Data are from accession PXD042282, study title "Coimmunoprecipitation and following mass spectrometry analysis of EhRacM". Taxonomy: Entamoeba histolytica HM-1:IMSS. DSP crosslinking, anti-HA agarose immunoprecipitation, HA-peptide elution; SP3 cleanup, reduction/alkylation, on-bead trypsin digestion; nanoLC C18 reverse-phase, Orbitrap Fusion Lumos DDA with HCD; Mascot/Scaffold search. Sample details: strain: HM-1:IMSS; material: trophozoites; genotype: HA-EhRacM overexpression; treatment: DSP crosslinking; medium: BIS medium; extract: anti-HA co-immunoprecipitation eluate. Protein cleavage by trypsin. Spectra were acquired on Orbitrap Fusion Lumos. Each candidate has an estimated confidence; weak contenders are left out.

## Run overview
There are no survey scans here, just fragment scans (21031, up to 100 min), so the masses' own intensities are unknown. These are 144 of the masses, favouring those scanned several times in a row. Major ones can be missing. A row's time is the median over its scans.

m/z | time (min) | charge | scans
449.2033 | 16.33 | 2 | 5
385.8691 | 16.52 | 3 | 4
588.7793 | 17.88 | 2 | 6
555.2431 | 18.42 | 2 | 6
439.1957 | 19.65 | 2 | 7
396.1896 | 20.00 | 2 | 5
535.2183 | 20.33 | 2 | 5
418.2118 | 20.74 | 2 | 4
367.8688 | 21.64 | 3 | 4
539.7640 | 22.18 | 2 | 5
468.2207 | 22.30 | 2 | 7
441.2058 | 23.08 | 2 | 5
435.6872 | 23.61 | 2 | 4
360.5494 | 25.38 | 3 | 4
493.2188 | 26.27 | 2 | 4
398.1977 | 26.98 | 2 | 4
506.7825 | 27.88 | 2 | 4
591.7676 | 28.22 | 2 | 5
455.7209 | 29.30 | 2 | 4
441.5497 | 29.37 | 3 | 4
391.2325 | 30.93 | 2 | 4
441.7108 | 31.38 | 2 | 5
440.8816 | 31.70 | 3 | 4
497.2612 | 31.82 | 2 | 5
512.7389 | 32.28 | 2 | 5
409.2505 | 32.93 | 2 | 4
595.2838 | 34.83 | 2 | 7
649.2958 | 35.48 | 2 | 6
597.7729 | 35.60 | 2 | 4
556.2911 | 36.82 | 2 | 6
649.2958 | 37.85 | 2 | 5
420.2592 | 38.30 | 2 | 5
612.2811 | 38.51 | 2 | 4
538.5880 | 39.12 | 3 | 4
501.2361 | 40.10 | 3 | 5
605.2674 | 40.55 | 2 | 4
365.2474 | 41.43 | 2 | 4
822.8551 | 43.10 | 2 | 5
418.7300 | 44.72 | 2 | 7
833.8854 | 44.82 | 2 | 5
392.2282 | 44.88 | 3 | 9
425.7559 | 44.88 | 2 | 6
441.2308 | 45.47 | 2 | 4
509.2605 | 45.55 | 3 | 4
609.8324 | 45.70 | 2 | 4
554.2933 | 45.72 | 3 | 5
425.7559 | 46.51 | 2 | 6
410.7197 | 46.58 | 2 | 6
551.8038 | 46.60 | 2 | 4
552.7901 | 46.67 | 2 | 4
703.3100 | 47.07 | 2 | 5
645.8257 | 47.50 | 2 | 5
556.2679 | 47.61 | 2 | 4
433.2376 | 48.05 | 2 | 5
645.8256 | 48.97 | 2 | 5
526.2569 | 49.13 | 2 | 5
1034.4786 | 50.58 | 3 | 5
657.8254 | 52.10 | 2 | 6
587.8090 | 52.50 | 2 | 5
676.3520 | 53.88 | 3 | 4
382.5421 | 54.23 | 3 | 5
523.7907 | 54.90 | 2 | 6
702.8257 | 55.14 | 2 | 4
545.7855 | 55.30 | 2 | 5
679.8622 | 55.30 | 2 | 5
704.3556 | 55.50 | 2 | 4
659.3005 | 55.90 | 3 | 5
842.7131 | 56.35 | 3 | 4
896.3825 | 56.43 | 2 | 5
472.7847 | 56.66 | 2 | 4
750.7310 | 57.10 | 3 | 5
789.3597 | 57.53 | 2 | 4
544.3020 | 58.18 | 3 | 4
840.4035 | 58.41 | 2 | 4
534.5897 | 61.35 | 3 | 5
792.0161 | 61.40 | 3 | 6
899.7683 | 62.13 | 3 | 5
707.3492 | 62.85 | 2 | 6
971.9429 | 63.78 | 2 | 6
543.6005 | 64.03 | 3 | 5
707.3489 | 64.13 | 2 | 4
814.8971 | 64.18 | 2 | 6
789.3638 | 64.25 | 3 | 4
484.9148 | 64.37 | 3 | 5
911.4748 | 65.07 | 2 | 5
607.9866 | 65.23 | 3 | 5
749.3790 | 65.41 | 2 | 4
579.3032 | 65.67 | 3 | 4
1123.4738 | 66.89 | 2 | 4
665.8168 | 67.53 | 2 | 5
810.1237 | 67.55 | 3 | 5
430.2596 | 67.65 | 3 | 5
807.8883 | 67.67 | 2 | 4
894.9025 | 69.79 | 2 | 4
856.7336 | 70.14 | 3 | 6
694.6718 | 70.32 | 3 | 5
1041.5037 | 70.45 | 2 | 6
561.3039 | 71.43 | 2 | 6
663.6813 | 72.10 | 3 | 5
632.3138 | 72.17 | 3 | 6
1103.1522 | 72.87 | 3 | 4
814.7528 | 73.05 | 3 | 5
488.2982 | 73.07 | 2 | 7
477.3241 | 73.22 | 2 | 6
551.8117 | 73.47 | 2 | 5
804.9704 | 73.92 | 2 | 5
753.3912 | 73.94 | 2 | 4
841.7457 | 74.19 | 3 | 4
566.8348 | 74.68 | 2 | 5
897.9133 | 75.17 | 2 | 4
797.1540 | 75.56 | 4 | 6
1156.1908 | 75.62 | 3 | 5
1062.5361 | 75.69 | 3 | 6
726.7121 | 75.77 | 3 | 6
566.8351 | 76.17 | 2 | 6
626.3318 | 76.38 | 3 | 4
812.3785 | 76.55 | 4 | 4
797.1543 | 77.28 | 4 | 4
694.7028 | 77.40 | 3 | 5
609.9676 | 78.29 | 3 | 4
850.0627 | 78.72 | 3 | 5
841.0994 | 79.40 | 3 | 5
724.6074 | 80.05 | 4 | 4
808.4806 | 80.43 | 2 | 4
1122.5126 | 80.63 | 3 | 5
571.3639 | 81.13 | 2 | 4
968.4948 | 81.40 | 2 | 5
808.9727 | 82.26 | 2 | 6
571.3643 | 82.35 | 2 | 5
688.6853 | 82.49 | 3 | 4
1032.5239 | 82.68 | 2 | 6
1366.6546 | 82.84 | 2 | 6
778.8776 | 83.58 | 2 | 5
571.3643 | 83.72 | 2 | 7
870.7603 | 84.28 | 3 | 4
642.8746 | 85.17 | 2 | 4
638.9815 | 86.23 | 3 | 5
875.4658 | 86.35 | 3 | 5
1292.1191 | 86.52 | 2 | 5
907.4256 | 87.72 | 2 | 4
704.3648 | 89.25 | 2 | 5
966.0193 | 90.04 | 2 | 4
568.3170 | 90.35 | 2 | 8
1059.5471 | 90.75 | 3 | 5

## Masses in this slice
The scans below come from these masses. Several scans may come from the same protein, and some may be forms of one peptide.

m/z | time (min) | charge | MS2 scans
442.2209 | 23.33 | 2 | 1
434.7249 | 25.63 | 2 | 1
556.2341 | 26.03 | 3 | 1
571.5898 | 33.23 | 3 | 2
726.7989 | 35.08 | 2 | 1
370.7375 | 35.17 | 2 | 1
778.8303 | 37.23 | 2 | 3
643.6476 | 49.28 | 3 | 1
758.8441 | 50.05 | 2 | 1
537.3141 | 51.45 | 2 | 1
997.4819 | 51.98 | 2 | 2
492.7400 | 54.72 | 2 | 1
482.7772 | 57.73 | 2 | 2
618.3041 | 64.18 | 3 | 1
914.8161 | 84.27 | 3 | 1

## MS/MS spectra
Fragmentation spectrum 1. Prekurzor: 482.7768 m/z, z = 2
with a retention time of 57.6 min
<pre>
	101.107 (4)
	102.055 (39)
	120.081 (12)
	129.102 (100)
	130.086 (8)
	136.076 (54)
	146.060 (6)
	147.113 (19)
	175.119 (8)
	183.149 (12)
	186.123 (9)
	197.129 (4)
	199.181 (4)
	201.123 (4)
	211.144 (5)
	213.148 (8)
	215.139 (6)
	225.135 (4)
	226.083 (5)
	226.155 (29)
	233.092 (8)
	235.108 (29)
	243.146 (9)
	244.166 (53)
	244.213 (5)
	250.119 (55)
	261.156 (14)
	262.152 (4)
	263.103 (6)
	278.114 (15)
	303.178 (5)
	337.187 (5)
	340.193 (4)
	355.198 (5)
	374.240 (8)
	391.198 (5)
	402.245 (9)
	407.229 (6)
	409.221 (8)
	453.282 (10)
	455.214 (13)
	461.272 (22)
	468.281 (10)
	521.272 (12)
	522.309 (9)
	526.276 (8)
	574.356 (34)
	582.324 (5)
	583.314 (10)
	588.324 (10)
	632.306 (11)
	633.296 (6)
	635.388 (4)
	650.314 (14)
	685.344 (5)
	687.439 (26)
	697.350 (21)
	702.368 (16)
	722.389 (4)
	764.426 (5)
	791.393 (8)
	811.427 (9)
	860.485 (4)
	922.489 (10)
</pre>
Interpreted peaks:
- y1, 147.113
- y3, 261.156
- y4, 374.240
- y5, 461.272
- y6, 574.356
- y7, 687.439
- b2, 278.114
- b3, 391.198
- y1-H2O, 129.102
- y1-NH3, 130.086
- y2-H2O, 186.123
- a2, 250.119
- immonium K, 101.107
- immonium Y, 136.076
First choice: NYIISLGGK
Reliability: very strong, 99%
Likely co-fragmented peptide: GGKPIEDPKELLENYPK (4+, m/z 482.51): b3 243.146, y2 244.166, y3 407.229, b5 453.282, y4 521.272, b6 582.324, y5 650.314, b7 697.350

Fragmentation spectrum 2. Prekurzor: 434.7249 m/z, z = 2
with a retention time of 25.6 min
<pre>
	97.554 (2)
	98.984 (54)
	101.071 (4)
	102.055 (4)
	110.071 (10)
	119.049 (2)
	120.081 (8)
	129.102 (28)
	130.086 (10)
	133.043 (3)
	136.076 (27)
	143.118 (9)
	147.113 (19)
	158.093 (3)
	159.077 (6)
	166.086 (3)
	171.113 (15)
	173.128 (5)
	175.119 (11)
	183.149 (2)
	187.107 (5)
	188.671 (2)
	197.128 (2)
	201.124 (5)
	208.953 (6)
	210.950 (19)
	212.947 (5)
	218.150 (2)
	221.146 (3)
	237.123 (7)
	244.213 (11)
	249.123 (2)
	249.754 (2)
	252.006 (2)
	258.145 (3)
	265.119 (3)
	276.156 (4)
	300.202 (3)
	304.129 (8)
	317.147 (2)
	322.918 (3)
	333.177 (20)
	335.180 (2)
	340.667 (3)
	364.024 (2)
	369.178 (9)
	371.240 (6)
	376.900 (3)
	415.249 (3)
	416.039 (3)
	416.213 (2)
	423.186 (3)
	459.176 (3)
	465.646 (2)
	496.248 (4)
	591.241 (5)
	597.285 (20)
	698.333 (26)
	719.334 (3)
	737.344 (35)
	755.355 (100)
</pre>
Interpreted peaks:
- y1, 147.113
- y2, 276.156
- y3, 333.177
- y5, 597.285
- y6, 698.333
- y7, 755.355
- b2, 171.113
- y1-H2O, 129.102
- y1-NH3, 130.086
- y2-H2O, 258.145
- y4-H2O, 416.213
- y6-H2O++, 340.667
- y7-H2O, 737.344
- y7-H2O++, 369.178
- a2, 143.118
- internal-GT, 159.077
- internal-TY-CO, 237.123
- internal-TY, 265.119
- internal-GTYT, 423.186
- immonium E, 102.055
- immonium Y, 136.076
First choice: IGTYTGEK
Reliability: very strong, 99%

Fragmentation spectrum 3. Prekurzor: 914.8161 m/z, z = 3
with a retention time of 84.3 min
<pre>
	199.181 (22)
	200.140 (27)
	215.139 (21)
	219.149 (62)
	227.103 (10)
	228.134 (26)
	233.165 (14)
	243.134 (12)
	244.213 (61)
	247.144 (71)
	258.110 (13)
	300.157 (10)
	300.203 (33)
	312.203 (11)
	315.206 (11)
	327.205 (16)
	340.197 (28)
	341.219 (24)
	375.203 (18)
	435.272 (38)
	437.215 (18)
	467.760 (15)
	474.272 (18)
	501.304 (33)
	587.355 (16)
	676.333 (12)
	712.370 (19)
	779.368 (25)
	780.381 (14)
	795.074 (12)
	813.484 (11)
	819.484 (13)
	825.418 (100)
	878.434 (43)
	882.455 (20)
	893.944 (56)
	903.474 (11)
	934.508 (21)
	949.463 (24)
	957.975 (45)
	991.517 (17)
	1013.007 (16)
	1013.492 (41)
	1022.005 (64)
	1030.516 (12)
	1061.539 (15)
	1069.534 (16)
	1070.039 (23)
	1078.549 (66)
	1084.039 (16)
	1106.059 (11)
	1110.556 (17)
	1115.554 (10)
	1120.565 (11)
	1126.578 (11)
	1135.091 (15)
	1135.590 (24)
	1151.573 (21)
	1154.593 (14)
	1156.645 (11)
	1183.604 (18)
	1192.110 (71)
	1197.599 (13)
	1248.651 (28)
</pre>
Interpreted peaks:
- y3, 435.272
- y6, 819.484
- y7, 934.508
- y7++, 467.760
- y11++, 712.370
- y13++, 825.418
- y14++, 893.944
- y15++, 957.975
- y16++, 1022.005
- y17++, 1078.549
- y18++, 1135.091
- y19++, 1192.110
- y19+++, 795.074
- y20++, 1248.651
- b2, 247.144
- b4, 474.272
- b5, 587.355
- b19++, 1154.593
- y15-NH3++, 949.463
- y16-H2O++, 1013.007
- y16-NH3++, 1013.492
- y17-H2O++, 1069.534
- y17-NH3++, 1070.039
- y18-NH3++, 1126.578
- y19-NH3++, 1183.604
- a2, 219.149
- internal-IN-CO, 200.140
- internal-PE, 227.103
- internal-IN, 228.134
- internal-INL, 341.219
- internal-FIN, 375.203
- y18++ iso1, 1135.590
First choice: VFINLLQQHPEFLNDDRLDFLR
Reliability: very strong, 99%

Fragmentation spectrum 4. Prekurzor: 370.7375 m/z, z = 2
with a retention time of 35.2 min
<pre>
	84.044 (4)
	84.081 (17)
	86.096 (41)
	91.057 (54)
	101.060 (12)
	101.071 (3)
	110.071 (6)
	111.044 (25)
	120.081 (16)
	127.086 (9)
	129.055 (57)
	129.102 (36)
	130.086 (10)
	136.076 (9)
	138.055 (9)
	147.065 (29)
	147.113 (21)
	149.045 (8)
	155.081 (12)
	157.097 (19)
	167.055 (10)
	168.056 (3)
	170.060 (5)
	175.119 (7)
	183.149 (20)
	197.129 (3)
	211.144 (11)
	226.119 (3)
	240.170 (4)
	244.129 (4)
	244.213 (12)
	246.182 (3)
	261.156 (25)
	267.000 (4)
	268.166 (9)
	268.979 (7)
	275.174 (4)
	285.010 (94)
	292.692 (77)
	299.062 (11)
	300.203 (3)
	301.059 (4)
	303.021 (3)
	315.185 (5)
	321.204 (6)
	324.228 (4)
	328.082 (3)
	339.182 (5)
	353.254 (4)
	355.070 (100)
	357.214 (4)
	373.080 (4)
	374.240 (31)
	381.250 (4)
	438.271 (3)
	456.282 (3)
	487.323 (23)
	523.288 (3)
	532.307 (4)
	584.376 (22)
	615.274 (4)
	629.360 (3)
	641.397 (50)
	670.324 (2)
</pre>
Interpreted peaks:
- y1, 147.113
- y2, 261.156
- y3, 374.240
- y4, 487.323
- y5, 584.376
- y5++, 292.692
- y6, 641.397
- y6++, 321.204
- b2, 157.097
- y1-NH3, 130.086
- y2-NH3, 244.129
- y3-NH3, 357.214
- a2, 129.102
- internal-GPI, 268.166
- internal-PIL, 324.228
- internal-GPIL, 381.250
- internal-PILN, 438.271
- immonium K-NH3, 84.081
- immonium L/I, 86.096
First choice: VGPILNK
Reliability: very strong, 99%

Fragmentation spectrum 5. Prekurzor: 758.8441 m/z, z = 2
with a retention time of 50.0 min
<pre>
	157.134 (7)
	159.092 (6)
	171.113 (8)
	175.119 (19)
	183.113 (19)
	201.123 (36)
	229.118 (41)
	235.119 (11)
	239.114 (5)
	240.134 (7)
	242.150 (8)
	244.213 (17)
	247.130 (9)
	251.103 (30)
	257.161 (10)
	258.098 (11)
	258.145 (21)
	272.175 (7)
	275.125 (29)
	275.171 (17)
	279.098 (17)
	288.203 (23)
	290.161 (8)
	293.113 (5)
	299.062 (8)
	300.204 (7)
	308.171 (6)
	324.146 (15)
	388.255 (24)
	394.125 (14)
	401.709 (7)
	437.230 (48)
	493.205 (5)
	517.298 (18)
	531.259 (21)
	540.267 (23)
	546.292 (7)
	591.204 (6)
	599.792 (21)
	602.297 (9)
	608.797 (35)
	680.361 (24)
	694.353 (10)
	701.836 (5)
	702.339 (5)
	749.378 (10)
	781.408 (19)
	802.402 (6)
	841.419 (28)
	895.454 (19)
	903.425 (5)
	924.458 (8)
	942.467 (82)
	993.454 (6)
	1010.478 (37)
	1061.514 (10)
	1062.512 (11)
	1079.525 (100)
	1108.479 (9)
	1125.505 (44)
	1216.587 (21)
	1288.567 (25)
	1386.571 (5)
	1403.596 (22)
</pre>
Interpreted peaks:
- y2, 275.171
- y3, 388.255
- y4, 517.298
- y5, 680.361
- y6, 781.408
- y7, 895.454
- y8, 1010.478
- y9, 1125.505
- y10, 1288.567
- y11, 1403.596
- b2, 229.118
- y2-H2O, 257.161
- y2-NH3, 258.145
- y8-NH3, 993.454
- y9-NH3, 1108.479
- y11-NH3, 1386.571
- a2, 201.123
- internal-DYD, 394.125
First choice: LDYDDNTYELQK
Reliability: very strong, 99%

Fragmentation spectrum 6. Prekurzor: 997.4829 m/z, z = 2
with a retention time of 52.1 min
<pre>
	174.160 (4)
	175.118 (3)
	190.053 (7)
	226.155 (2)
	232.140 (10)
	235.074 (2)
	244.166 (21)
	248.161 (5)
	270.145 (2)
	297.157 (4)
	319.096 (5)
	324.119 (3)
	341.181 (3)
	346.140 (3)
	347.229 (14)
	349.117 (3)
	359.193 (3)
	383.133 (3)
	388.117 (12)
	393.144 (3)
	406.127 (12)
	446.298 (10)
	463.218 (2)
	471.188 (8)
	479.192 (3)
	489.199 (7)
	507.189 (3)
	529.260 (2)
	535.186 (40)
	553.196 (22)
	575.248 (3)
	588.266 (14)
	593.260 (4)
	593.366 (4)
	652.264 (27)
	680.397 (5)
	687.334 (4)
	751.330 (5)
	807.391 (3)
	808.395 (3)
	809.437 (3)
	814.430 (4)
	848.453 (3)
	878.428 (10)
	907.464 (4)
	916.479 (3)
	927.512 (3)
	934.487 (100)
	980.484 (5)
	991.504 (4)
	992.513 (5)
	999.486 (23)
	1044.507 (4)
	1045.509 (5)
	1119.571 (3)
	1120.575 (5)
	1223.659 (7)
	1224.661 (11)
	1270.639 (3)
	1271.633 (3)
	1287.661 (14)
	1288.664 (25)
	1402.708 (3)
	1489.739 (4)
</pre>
Interpreted peaks:
- y2, 244.166
- y7, 807.391
- y8, 878.428
- y9, 991.504
- y10, 1119.571
- y12, 1287.661
- b4, 359.193
- b6, 593.260
- y2-H2O, 226.155
- y5-CH4SO, 529.260
- y8-CH4SO, 814.430
- y9-CH4SO, 927.512
- y12-CH4SO, 1223.659
- y12-NH3, 1270.639
- b3-H2O, 270.145
- b4-H2O, 341.181
- b6-H2O, 575.248
- y9 iso1, 992.513
- y12-NH3 iso1, 1271.633
First choice: LSSAM[Oxidation]SNPAQIATLM[Oxidation]SDPK
Reliability: strong, 90%

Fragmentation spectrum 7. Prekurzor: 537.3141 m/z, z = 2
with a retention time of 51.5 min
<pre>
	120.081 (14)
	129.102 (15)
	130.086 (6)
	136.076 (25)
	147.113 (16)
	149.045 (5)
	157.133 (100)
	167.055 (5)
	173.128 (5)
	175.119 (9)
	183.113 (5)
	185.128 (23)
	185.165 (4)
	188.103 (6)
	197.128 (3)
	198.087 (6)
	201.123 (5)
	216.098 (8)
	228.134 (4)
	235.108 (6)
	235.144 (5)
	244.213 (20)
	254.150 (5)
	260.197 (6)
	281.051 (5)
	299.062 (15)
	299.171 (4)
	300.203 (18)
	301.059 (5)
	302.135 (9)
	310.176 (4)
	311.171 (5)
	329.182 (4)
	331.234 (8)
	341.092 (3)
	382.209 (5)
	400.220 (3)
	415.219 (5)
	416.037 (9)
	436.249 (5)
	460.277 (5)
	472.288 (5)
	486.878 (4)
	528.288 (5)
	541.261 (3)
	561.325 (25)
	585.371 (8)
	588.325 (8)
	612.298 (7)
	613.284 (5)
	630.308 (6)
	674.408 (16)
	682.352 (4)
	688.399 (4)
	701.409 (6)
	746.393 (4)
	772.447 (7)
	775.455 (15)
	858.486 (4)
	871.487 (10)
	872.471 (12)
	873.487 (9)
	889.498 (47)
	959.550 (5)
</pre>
Interpreted peaks:
- y1, 147.113
- y2, 260.197
- y3, 331.234
- y4, 460.277
- y5, 561.325
- y6, 674.408
- y7, 775.455
- y8, 889.498
- b2, 185.128
- b3, 299.171
- b4, 400.220
- y1-H2O, 129.102
- y1-NH3, 130.086
- y8-H2O, 871.487
- y8-NH3, 872.471
- y8-H2O++, 436.249
- b4-H2O, 382.209
- a2, 157.133
- internal-NT-CO, 188.103
- internal-NT-H2O, 198.087
- internal-NT, 216.098
- internal-IN, 228.134
- internal-TEA, 302.135
- internal-INT-H2O, 311.171
- internal-INT, 329.182
- internal-ITEA, 415.219
First choice: AINTITEAIK
Reliability: very strong, 99%

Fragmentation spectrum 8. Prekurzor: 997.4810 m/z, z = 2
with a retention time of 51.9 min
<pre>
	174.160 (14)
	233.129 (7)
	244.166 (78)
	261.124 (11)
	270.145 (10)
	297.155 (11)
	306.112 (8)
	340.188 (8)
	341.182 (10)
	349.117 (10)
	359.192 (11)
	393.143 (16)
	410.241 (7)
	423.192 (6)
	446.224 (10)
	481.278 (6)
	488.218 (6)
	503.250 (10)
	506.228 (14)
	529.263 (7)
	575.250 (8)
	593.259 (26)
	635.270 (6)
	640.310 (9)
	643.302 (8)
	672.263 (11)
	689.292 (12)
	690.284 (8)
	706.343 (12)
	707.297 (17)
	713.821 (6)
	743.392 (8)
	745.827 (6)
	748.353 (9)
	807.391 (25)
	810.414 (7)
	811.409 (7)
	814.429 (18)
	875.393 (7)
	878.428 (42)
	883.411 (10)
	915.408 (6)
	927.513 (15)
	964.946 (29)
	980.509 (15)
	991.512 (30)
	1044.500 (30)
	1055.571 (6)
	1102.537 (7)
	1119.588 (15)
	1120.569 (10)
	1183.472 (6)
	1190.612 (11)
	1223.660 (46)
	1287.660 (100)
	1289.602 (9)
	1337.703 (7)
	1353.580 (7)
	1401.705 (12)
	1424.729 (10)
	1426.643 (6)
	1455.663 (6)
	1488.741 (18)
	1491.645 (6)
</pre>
The same precursor as scan 6 and at about the same time. The peaks in common include that scan's b4, b6, y2, y7, y8, y9 and y12.
Interpreted peaks:
- y2, 244.166
- y4, 446.224
- y6, 706.343
- y7, 807.391
- y8, 878.428
- y9, 991.512
- y11, 1190.612
- y12, 1287.660
- y14, 1488.741
- b4, 359.192
- b5, 506.228
- b6, 593.259
- b7, 707.297
- b9, 875.393
- b14, 1401.705
- y5-CH4SO, 529.263
- y7-CH4SO, 743.392
- y8-CH4SO, 814.429
- y9-CH4SO, 927.513
- y10-CH4SO, 1055.571
- y10-NH3, 1102.537
- y12-CH4SO, 1223.660
- y13-CH4SO, 1337.703
- y14-CH4SO, 1424.729
- b3-H2O, 270.145
- b4-H2O, 341.182
- b5-H2O, 488.218
- b6-H2O, 575.250
- b7-CH4SO, 643.302
- b7-H2O, 689.292
- internal-PAQ, 297.155
- internal-SAM[Oxidation], 306.112
- internal-M[Oxidation]SN, 349.117
- internal-SSAM[Oxidation], 393.143
- internal-PAQI, 410.241
- internal-PAQIA, 481.278
First choice: LSSAM[Oxidation]SNPAQIATLM[Oxidation]SDPK
Reliability: very strong, 99%

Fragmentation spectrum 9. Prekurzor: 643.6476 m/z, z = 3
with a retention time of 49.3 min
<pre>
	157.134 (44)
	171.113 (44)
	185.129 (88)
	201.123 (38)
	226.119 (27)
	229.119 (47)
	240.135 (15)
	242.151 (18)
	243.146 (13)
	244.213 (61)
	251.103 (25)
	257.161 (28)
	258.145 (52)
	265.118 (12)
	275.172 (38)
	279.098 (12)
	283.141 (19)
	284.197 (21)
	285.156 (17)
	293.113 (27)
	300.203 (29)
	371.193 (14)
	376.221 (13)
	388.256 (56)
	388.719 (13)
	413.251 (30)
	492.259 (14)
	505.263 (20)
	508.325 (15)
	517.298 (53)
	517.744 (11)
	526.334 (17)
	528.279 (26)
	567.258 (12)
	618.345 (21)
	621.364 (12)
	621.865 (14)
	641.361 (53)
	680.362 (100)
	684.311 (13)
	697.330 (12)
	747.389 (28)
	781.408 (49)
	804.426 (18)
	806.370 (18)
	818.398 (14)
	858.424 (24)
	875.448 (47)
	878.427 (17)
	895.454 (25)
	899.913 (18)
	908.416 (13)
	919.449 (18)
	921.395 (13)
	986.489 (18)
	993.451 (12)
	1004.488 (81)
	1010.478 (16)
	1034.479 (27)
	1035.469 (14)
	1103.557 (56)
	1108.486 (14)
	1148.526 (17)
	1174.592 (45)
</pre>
Against scan 5, this peptide measures about 412.25 Da heavier. Recurring here: scan 5's y2, y3, y4, y5, y6, y7 and y8. Shifted by that mass: scan 5's b2 to 641.361 (b6 here).
Interpreted peaks:
- y2, 275.172
- y3, 388.256
- y4, 517.298
- y5, 680.362
- y6, 781.408
- y7, 895.454
- y8, 1010.478
- y15++, 908.416
- b2, 171.113
- b3, 285.156
- b4, 413.251
- b5, 526.334
- b6, 641.361
- b7, 804.426
- b8, 919.449
- b9, 1034.479
- b9++, 517.744
- b10, 1148.526
- y2-NH3, 258.145
- y7-NH3, 878.427
- y8-NH3, 993.451
- y9-NH3, 1108.486
- y15-NH3++, 899.913
- b5-H2O, 508.325
- a3, 257.161
- internal-LD-CO, 201.123
- internal-LD, 229.119
- internal-LQ, 242.151
- internal-NK, 243.146
- internal-DY-CO, 251.103
- internal-TY, 265.118
- internal-DY, 279.098
- internal-YE, 293.113
- internal-ELQ, 371.193
First choice: LGNKLDYDDNTYELQK
Reliability: very strong, 99%
Likely co-fragmented peptide: IAVEQELEQTK (2+, m/z 644.34): b2 185.129, b3 284.197, y3 376.221, y4 505.263, y5 618.345, y6 747.389, y7 875.448, y8 1004.488, y9 1103.557, y10 1174.592

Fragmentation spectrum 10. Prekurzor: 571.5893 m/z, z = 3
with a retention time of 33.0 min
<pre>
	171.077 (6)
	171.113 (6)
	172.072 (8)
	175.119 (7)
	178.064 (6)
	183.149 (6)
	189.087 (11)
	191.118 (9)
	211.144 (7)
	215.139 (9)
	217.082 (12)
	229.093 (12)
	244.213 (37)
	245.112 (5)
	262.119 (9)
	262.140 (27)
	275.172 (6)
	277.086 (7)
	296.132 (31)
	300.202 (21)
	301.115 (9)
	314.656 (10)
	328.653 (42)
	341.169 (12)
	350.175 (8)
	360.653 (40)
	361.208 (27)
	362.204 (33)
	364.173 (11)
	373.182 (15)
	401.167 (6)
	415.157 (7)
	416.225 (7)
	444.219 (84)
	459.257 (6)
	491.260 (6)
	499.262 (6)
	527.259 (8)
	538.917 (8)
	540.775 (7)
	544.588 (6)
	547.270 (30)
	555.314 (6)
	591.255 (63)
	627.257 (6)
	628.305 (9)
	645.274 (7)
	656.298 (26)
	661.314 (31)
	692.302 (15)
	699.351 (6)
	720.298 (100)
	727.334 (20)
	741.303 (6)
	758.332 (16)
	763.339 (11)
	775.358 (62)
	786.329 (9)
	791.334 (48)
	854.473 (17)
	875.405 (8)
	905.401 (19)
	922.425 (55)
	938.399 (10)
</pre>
Interpreted peaks:
- y2, 262.140
- y3, 361.208
- y5, 547.270
- y6, 661.314
- y7, 775.358
- y8, 922.425
- b3, 373.182
- b4, 444.219
- b5, 591.255
- b5++, 296.132
- b6, 720.298
- b6++, 360.653
- b7, 791.334
- b8, 938.399
- y2-NH3, 245.112
- y7-NH3, 758.332
- y8-NH3, 905.401
- b5-CH4SO, 527.259
- b6-CH4SO, 656.298
- b7-CH4SO, 727.334
- a4, 416.225
- a6, 692.302
- a7, 763.339
- internal-NG, 172.072
- internal-SE-CO, 189.087
- internal-SE, 217.082
- internal-NN, 229.093
- internal-FN, 262.119
- internal-M[Oxidation]E, 277.086
- internal-NGE, 301.115
- internal-GEVD, 401.167
- internal-NNGE, 415.157
First choice: RSEAM[Oxidation]EAFNNGEVDK
Reliability: very strong, 99%

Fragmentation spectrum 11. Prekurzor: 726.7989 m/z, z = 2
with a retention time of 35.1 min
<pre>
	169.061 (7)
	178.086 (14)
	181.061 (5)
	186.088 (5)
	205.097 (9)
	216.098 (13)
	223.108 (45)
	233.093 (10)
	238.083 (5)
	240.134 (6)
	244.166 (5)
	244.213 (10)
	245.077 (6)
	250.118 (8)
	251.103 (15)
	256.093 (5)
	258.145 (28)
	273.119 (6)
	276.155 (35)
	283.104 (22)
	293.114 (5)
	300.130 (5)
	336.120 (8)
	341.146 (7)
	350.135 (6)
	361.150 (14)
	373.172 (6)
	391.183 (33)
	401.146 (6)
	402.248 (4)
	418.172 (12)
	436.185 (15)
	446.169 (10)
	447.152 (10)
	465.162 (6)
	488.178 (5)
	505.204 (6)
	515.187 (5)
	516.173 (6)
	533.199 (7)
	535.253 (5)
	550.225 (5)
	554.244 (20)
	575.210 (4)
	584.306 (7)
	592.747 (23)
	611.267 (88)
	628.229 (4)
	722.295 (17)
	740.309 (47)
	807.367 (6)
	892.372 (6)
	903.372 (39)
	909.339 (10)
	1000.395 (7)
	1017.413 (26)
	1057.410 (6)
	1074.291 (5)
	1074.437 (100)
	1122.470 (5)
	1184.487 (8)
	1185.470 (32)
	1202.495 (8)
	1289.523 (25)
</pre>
Interpreted peaks:
- y2, 276.155
- y3, 391.183
- y4, 554.244
- y5, 611.267
- y6, 740.309
- y7, 903.372
- y8, 1017.413
- y9, 1074.437
- y10, 1202.495
- y11, 1289.523
- b2, 251.103
- b4, 436.185
- b5, 550.225
- y2-H2O, 258.145
- y3-H2O, 373.172
- y6-H2O, 722.295
- y8-NH3, 1000.395
- y9-NH3, 1057.410
- y10-H2O, 1184.487
- y10-NH3, 1185.470
- y10-H2O++, 592.747
- b2-H2O, 233.093
- b3-H2O, 361.150
- b4-H2O, 418.172
- b5-NH3, 533.199
- a2, 223.108
- internal-QG, 186.088
- internal-SQ, 216.098
- internal-DE, 245.077
- internal-SQG, 273.119
- internal-YE, 293.114
- internal-QGN, 300.130
- internal-GYD, 336.120
- internal-YEG, 350.135
- internal-EGYD, 465.162
First choice: YSQGNYEGYDEK
Reliability: very strong, 99%

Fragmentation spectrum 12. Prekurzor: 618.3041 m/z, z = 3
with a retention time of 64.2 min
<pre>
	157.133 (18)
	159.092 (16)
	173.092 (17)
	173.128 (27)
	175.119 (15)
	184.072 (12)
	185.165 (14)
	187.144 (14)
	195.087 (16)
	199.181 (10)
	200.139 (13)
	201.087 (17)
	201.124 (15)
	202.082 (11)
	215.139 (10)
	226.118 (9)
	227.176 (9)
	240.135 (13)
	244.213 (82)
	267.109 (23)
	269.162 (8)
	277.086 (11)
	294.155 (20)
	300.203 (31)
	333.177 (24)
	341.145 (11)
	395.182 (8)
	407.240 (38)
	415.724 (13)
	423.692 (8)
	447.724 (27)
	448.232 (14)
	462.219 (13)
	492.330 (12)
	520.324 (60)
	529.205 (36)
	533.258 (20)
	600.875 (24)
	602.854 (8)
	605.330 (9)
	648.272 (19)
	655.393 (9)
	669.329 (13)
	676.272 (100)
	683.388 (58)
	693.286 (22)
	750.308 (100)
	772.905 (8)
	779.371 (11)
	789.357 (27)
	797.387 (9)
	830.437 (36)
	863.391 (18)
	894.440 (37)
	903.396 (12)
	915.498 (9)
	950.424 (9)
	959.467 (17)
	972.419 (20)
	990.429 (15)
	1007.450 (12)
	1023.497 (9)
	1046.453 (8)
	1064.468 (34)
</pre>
Interpreted peaks:
- y5, 669.329
- y6, 797.387
- y7, 894.440
- y7++, 447.724
- b2, 195.087
- b3, 294.155
- b4, 407.240
- b5, 520.324
- b6, 683.388
- b8, 959.467
- y5-CH4SO, 605.330
- y6-H2O, 779.371
- y7-CH4SO, 830.437
- y7-CH4SO++, 415.724
- a5, 492.330
- a6, 655.393
- internal-PQD, 341.145
First choice: HGVIIYM[Oxidation]EPQDFLM[Oxidation]K
Reliability: very strong, 99%
Likely co-fragmented peptide: HEFDFIGGSLGC[Carbamidomethyl]AEGEK (3+, m/z 618.28): b2 267.109, y3 333.177, y4 462.219, b4 529.205, y5 533.258, b5 676.272, y6 693.286, y7 750.308, b6 789.357, y8 863.391, b8 903.396, y9 950.424, b9 990.429, y10 1007.450, y11 1064.468

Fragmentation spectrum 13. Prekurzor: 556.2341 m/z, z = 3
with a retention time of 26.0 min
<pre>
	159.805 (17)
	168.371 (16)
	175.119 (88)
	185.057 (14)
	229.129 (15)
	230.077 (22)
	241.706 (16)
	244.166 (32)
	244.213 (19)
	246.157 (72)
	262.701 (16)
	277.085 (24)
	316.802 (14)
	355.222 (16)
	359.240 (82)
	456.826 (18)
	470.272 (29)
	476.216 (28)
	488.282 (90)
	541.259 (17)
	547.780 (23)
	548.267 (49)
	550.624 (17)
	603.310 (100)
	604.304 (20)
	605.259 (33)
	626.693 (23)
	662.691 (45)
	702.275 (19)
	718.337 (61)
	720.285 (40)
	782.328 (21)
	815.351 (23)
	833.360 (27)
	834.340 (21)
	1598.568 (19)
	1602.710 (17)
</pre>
Interpreted peaks:
- y1, 175.119
- y2, 246.157
- y3, 359.240
- y4, 488.282
- y5, 603.310
- y6, 718.337
- y7, 833.360
- b4, 476.216
- b5, 605.259
- b6, 720.285
- b7, 834.340
- y2-NH3, 229.129
- y4-H2O, 470.272
- y7-H2O, 815.351
- b5-CH4SO, 541.259
- b6-H2O, 702.275
- internal-DN, 230.077
- internal-M[Oxidation]E, 277.085
First choice: KM[Oxidation]EAEDNDDDELAR
Reliability: very strong, 99%

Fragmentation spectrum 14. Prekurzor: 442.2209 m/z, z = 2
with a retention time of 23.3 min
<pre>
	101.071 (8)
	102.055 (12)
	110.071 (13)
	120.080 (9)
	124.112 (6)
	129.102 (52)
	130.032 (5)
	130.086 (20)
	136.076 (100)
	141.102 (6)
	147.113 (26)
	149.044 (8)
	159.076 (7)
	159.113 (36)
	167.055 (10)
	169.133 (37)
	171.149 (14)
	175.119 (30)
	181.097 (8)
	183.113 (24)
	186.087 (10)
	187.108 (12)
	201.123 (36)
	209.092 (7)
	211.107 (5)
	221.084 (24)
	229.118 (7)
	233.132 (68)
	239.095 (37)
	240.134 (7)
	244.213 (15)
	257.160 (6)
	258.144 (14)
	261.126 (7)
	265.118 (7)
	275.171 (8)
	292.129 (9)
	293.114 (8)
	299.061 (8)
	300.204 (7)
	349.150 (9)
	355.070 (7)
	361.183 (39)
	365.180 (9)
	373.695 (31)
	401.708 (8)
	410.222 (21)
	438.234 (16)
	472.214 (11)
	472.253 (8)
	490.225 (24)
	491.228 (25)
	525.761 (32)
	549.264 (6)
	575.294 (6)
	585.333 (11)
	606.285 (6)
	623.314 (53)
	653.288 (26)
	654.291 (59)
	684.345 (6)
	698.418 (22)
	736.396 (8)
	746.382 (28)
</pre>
Interpreted peaks:
- y1, 147.113
- y2, 275.171
- y3, 438.234
- y5, 623.314
- y6, 736.396
- b2, 261.126
- y1-H2O, 129.102
- y1-NH3, 130.086
- y2-H2O, 257.160
- y2-NH3, 258.144
- y4-NH3, 549.264
- y5-NH3, 606.285
- a2, 233.132
- parent-CH4SO++, 410.222
- internal-GQY, 349.150
- immonium Q, 101.071
- immonium Y, 136.076
First choice: M[Oxidation]IGQYQK
Reliability: very strong, 99%

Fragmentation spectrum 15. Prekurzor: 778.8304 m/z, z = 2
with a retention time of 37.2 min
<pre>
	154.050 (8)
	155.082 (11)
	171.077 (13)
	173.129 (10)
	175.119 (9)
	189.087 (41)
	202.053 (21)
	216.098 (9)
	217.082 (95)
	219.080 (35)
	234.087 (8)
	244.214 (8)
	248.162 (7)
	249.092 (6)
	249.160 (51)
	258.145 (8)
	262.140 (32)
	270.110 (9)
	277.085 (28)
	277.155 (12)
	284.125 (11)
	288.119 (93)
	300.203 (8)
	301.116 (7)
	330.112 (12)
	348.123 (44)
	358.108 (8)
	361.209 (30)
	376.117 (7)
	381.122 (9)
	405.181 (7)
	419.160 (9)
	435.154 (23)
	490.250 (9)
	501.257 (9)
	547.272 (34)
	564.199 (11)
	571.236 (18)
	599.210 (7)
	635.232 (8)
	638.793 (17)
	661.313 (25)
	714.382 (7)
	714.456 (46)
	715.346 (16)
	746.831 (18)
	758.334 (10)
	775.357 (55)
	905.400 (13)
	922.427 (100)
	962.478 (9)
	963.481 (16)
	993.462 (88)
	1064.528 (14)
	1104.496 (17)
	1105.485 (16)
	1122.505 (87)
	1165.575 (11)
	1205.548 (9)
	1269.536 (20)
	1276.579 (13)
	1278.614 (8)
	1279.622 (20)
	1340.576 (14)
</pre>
Relative to scan 10, this peptide measures about 156.10 Da lighter. Recurring here: that scan's y2, y3, y5, y6, y7 and y8. Moved by the same mass: that scan's b3 to 217.082 (b2 here), b4 to 288.119 (b3 here), b5 to 435.154 (b4 here), b6 to 564.199 (b5 here), b7 to 635.232 (b6 here).
Interpreted peaks:
- y2, 262.140
- y3, 361.209
- y4, 490.250
- y5, 547.272
- y6, 661.313
- y7, 775.357
- y8, 922.427
- y9, 993.462
- y10, 1122.505
- y11, 1269.536
- y12, 1340.576
- b2, 217.082
- b3, 288.119
- b4, 435.154
- b5, 564.199
- b6, 635.232
- y7-NH3, 758.334
- y8-NH3, 905.400
- y10-H2O, 1104.496
- y10-NH3, 1105.485
- y11-CH4SO, 1205.548
- y12-CH4SO, 1276.579
- b3-H2O, 270.110
- b6-CH4SO, 571.236
- a2, 189.087
- parent-CH4SO++, 746.831
- internal-AM[Oxidation], 219.080
- internal-M[Oxidation]E-CO, 249.092
- internal-M[Oxidation]E, 277.085
- internal-NGE, 301.116
- internal-EAM[Oxidation]-H2O, 330.112
- internal-EAM[Oxidation], 348.123
- internal-AM[Oxidation]EA, 419.160
First choice: SEAM[Oxidation]EAFNNGEVDK
Reliability: very strong, 99%

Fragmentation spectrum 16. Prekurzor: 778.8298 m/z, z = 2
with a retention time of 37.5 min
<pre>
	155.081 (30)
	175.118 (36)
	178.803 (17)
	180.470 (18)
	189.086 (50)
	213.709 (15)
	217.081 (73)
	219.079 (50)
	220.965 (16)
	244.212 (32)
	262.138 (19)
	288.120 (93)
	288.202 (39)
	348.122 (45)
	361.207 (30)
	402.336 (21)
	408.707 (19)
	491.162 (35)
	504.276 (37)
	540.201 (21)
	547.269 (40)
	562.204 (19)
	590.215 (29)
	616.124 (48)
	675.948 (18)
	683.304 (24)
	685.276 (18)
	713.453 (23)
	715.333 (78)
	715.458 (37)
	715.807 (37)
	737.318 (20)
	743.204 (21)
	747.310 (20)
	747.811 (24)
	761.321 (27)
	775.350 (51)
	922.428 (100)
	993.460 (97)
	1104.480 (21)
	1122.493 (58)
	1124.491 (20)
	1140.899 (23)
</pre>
The same precursor as scan 15 and at about the same time. The peaks in common include scan 15's b3, y2, y3, y5, y7, y8, y9 and y10.
Interpreted peaks:
- y2, 262.138
- y3, 361.207
- y5, 547.269
- y7, 775.350
- y8, 922.428
- y9, 993.460
- y10, 1122.493
- b2, 217.081
- b3, 288.120
- a2, 189.086
- internal-AM[Oxidation], 219.079
- internal-EAM[Oxidation], 348.122
First choice: SEAM[Oxidation]EAFNNGEVDK
Reliability: very strong, 99%

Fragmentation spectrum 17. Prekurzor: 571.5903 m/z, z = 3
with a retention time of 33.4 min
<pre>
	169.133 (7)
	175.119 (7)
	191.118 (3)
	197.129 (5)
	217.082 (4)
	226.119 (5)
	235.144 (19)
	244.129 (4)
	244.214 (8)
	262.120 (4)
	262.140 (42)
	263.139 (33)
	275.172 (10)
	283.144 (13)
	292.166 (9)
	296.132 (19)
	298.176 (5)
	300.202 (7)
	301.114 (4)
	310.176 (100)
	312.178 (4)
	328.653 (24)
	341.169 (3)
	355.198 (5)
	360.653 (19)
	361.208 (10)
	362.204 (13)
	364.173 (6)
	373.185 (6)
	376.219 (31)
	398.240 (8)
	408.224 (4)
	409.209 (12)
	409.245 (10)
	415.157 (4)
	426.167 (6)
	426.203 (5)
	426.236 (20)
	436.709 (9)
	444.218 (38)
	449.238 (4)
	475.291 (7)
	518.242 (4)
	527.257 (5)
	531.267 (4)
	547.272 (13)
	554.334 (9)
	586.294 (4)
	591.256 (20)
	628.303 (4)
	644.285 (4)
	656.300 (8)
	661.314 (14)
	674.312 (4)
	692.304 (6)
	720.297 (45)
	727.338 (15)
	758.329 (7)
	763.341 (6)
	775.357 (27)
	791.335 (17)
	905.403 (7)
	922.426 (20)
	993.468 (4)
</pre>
Same precursor as scan 10 and at about the same time. Recurring here: that scan's b6++, b7, y2, y3, y5, y6, y7 and y8.
Interpreted peaks:
- y2, 262.140
- y3, 361.208
- y5, 547.272
- y6, 661.314
- y7, 775.357
- y8, 922.426
- y9, 993.468
- b3, 373.185
- b4, 444.218
- b5, 591.256
- b5++, 296.132
- b6, 720.297
- b6++, 360.653
- b7, 791.335
- y2-H2O, 244.129
- y6-NH3, 644.285
- y7-NH3, 758.329
- y8-NH3, 905.403
- b5-CH4SO, 527.257
- b6-CH4SO, 656.300
- b7-CH4SO, 727.338
- a6, 692.304
- a7, 763.341
- internal-NGE, 301.114
- internal-NNGE, 415.157
First choice: RSEAM[Oxidation]EAFNNGEVDK
Reliability: very strong, 99%

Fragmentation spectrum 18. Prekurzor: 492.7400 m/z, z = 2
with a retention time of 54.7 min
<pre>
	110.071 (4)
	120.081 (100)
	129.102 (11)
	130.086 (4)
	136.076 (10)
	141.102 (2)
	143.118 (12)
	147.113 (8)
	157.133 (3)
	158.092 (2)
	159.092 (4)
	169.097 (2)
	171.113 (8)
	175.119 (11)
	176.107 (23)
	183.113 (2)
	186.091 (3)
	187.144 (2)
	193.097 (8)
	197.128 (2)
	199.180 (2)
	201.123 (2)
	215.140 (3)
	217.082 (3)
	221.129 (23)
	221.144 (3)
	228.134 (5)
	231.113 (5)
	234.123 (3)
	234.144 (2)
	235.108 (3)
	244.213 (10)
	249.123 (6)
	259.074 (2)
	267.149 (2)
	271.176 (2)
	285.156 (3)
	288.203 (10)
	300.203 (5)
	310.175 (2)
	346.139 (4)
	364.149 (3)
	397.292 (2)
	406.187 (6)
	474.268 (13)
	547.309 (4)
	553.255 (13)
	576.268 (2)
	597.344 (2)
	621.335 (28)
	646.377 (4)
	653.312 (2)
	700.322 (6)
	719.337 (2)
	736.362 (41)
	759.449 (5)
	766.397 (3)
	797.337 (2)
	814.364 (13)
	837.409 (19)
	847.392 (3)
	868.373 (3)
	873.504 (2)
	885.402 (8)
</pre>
Interpreted peaks:
- y1, 175.119
- y3, 406.187
- y4, 553.255
- y5, 700.322
- y6, 814.364
- y7, 885.402
- b2, 171.113
- b3, 285.156
- y1-NH3, 158.092
- y6-NH3, 797.337
- y7-NH3, 868.373
- a2, 143.118
- immonium F, 120.081
First choice: VANFFAC[Carbamidomethyl]R
Reliability: strong, 95%
Likely co-fragmented peptide: FTDFGEIR (2+, m/z 492.74): b2 249.123, y2 288.203, b3 364.149, y4 474.268, y5 621.335, y6 736.362, y7 837.409

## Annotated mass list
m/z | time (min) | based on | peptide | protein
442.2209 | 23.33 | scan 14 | M[Oxidation]IGQYQK | Hsc70-interacting protein, putative (C4M2C4)
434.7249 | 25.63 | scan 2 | IGTYTGEK | Alpha-actinin (C4M561)
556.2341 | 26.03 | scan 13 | KM[Oxidation]EAEDNDDDELAR | Alpha-actinin (C4M561)
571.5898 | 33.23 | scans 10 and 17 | RSEAM[Oxidation]EAFNNGEVDK | Hsc70-interacting protein, putative (C4M2C4)
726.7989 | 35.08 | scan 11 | YSQGNYEGYDEK | Alpha-actinin (C4M561)
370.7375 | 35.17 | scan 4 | VGPILNK | Hsc70-interacting protein, putative (C4M2C4)
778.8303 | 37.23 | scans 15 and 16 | SEAM[Oxidation]EAFNNGEVDK | Hsc70-interacting protein, putative (C4M2C4)
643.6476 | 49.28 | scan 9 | LGNKLDYDDNTYELQK | Hsc70-interacting protein, putative (C4M2C4)
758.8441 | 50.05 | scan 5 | LDYDDNTYELQK | Hsc70-interacting protein, putative (C4M2C4)
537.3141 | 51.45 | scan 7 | AINTITEAIK | Hsc70-interacting protein, putative (C4M2C4)
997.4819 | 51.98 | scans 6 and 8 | LSSAM[Oxidation]SNPAQIATLM[Oxidation]SDPK | Hsc70-interacting protein, putative (C4M2C4)
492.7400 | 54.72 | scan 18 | VANFFAC[Carbamidomethyl]R | Hsc70-interacting protein, putative (C4M2C4)
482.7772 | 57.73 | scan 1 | NYIISLGGK | Hsc70-interacting protein, putative (C4M2C4)
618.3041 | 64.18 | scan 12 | HGVIIYM[Oxidation]EPQDFLM[Oxidation]K | Alpha-actinin (C4M561)
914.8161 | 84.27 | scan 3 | VFINLLQQHPEFLNDDRLDFLR | Hsc70-interacting protein, putative (C4M2C4)

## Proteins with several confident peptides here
- Scans 1, 3, 4, 5, 6, 7, 8, 9, 10, 14, 15, 16, 17 and 18: 11 peptides of Hsc70-interacting protein, putative (EHI_158050, C4M2C4). These scans cover residues 16-46, 117-141, 146-153, 193-199, 206-221 and 323-348 of its 359 residues.
- Scans 2, 11, 12 and 13: 4 peptides of Alpha-actinin (EHI_178080, C4M561). These scans cover residues 75-89, 106-117, 227-234 and 361-374 of its 387 residues.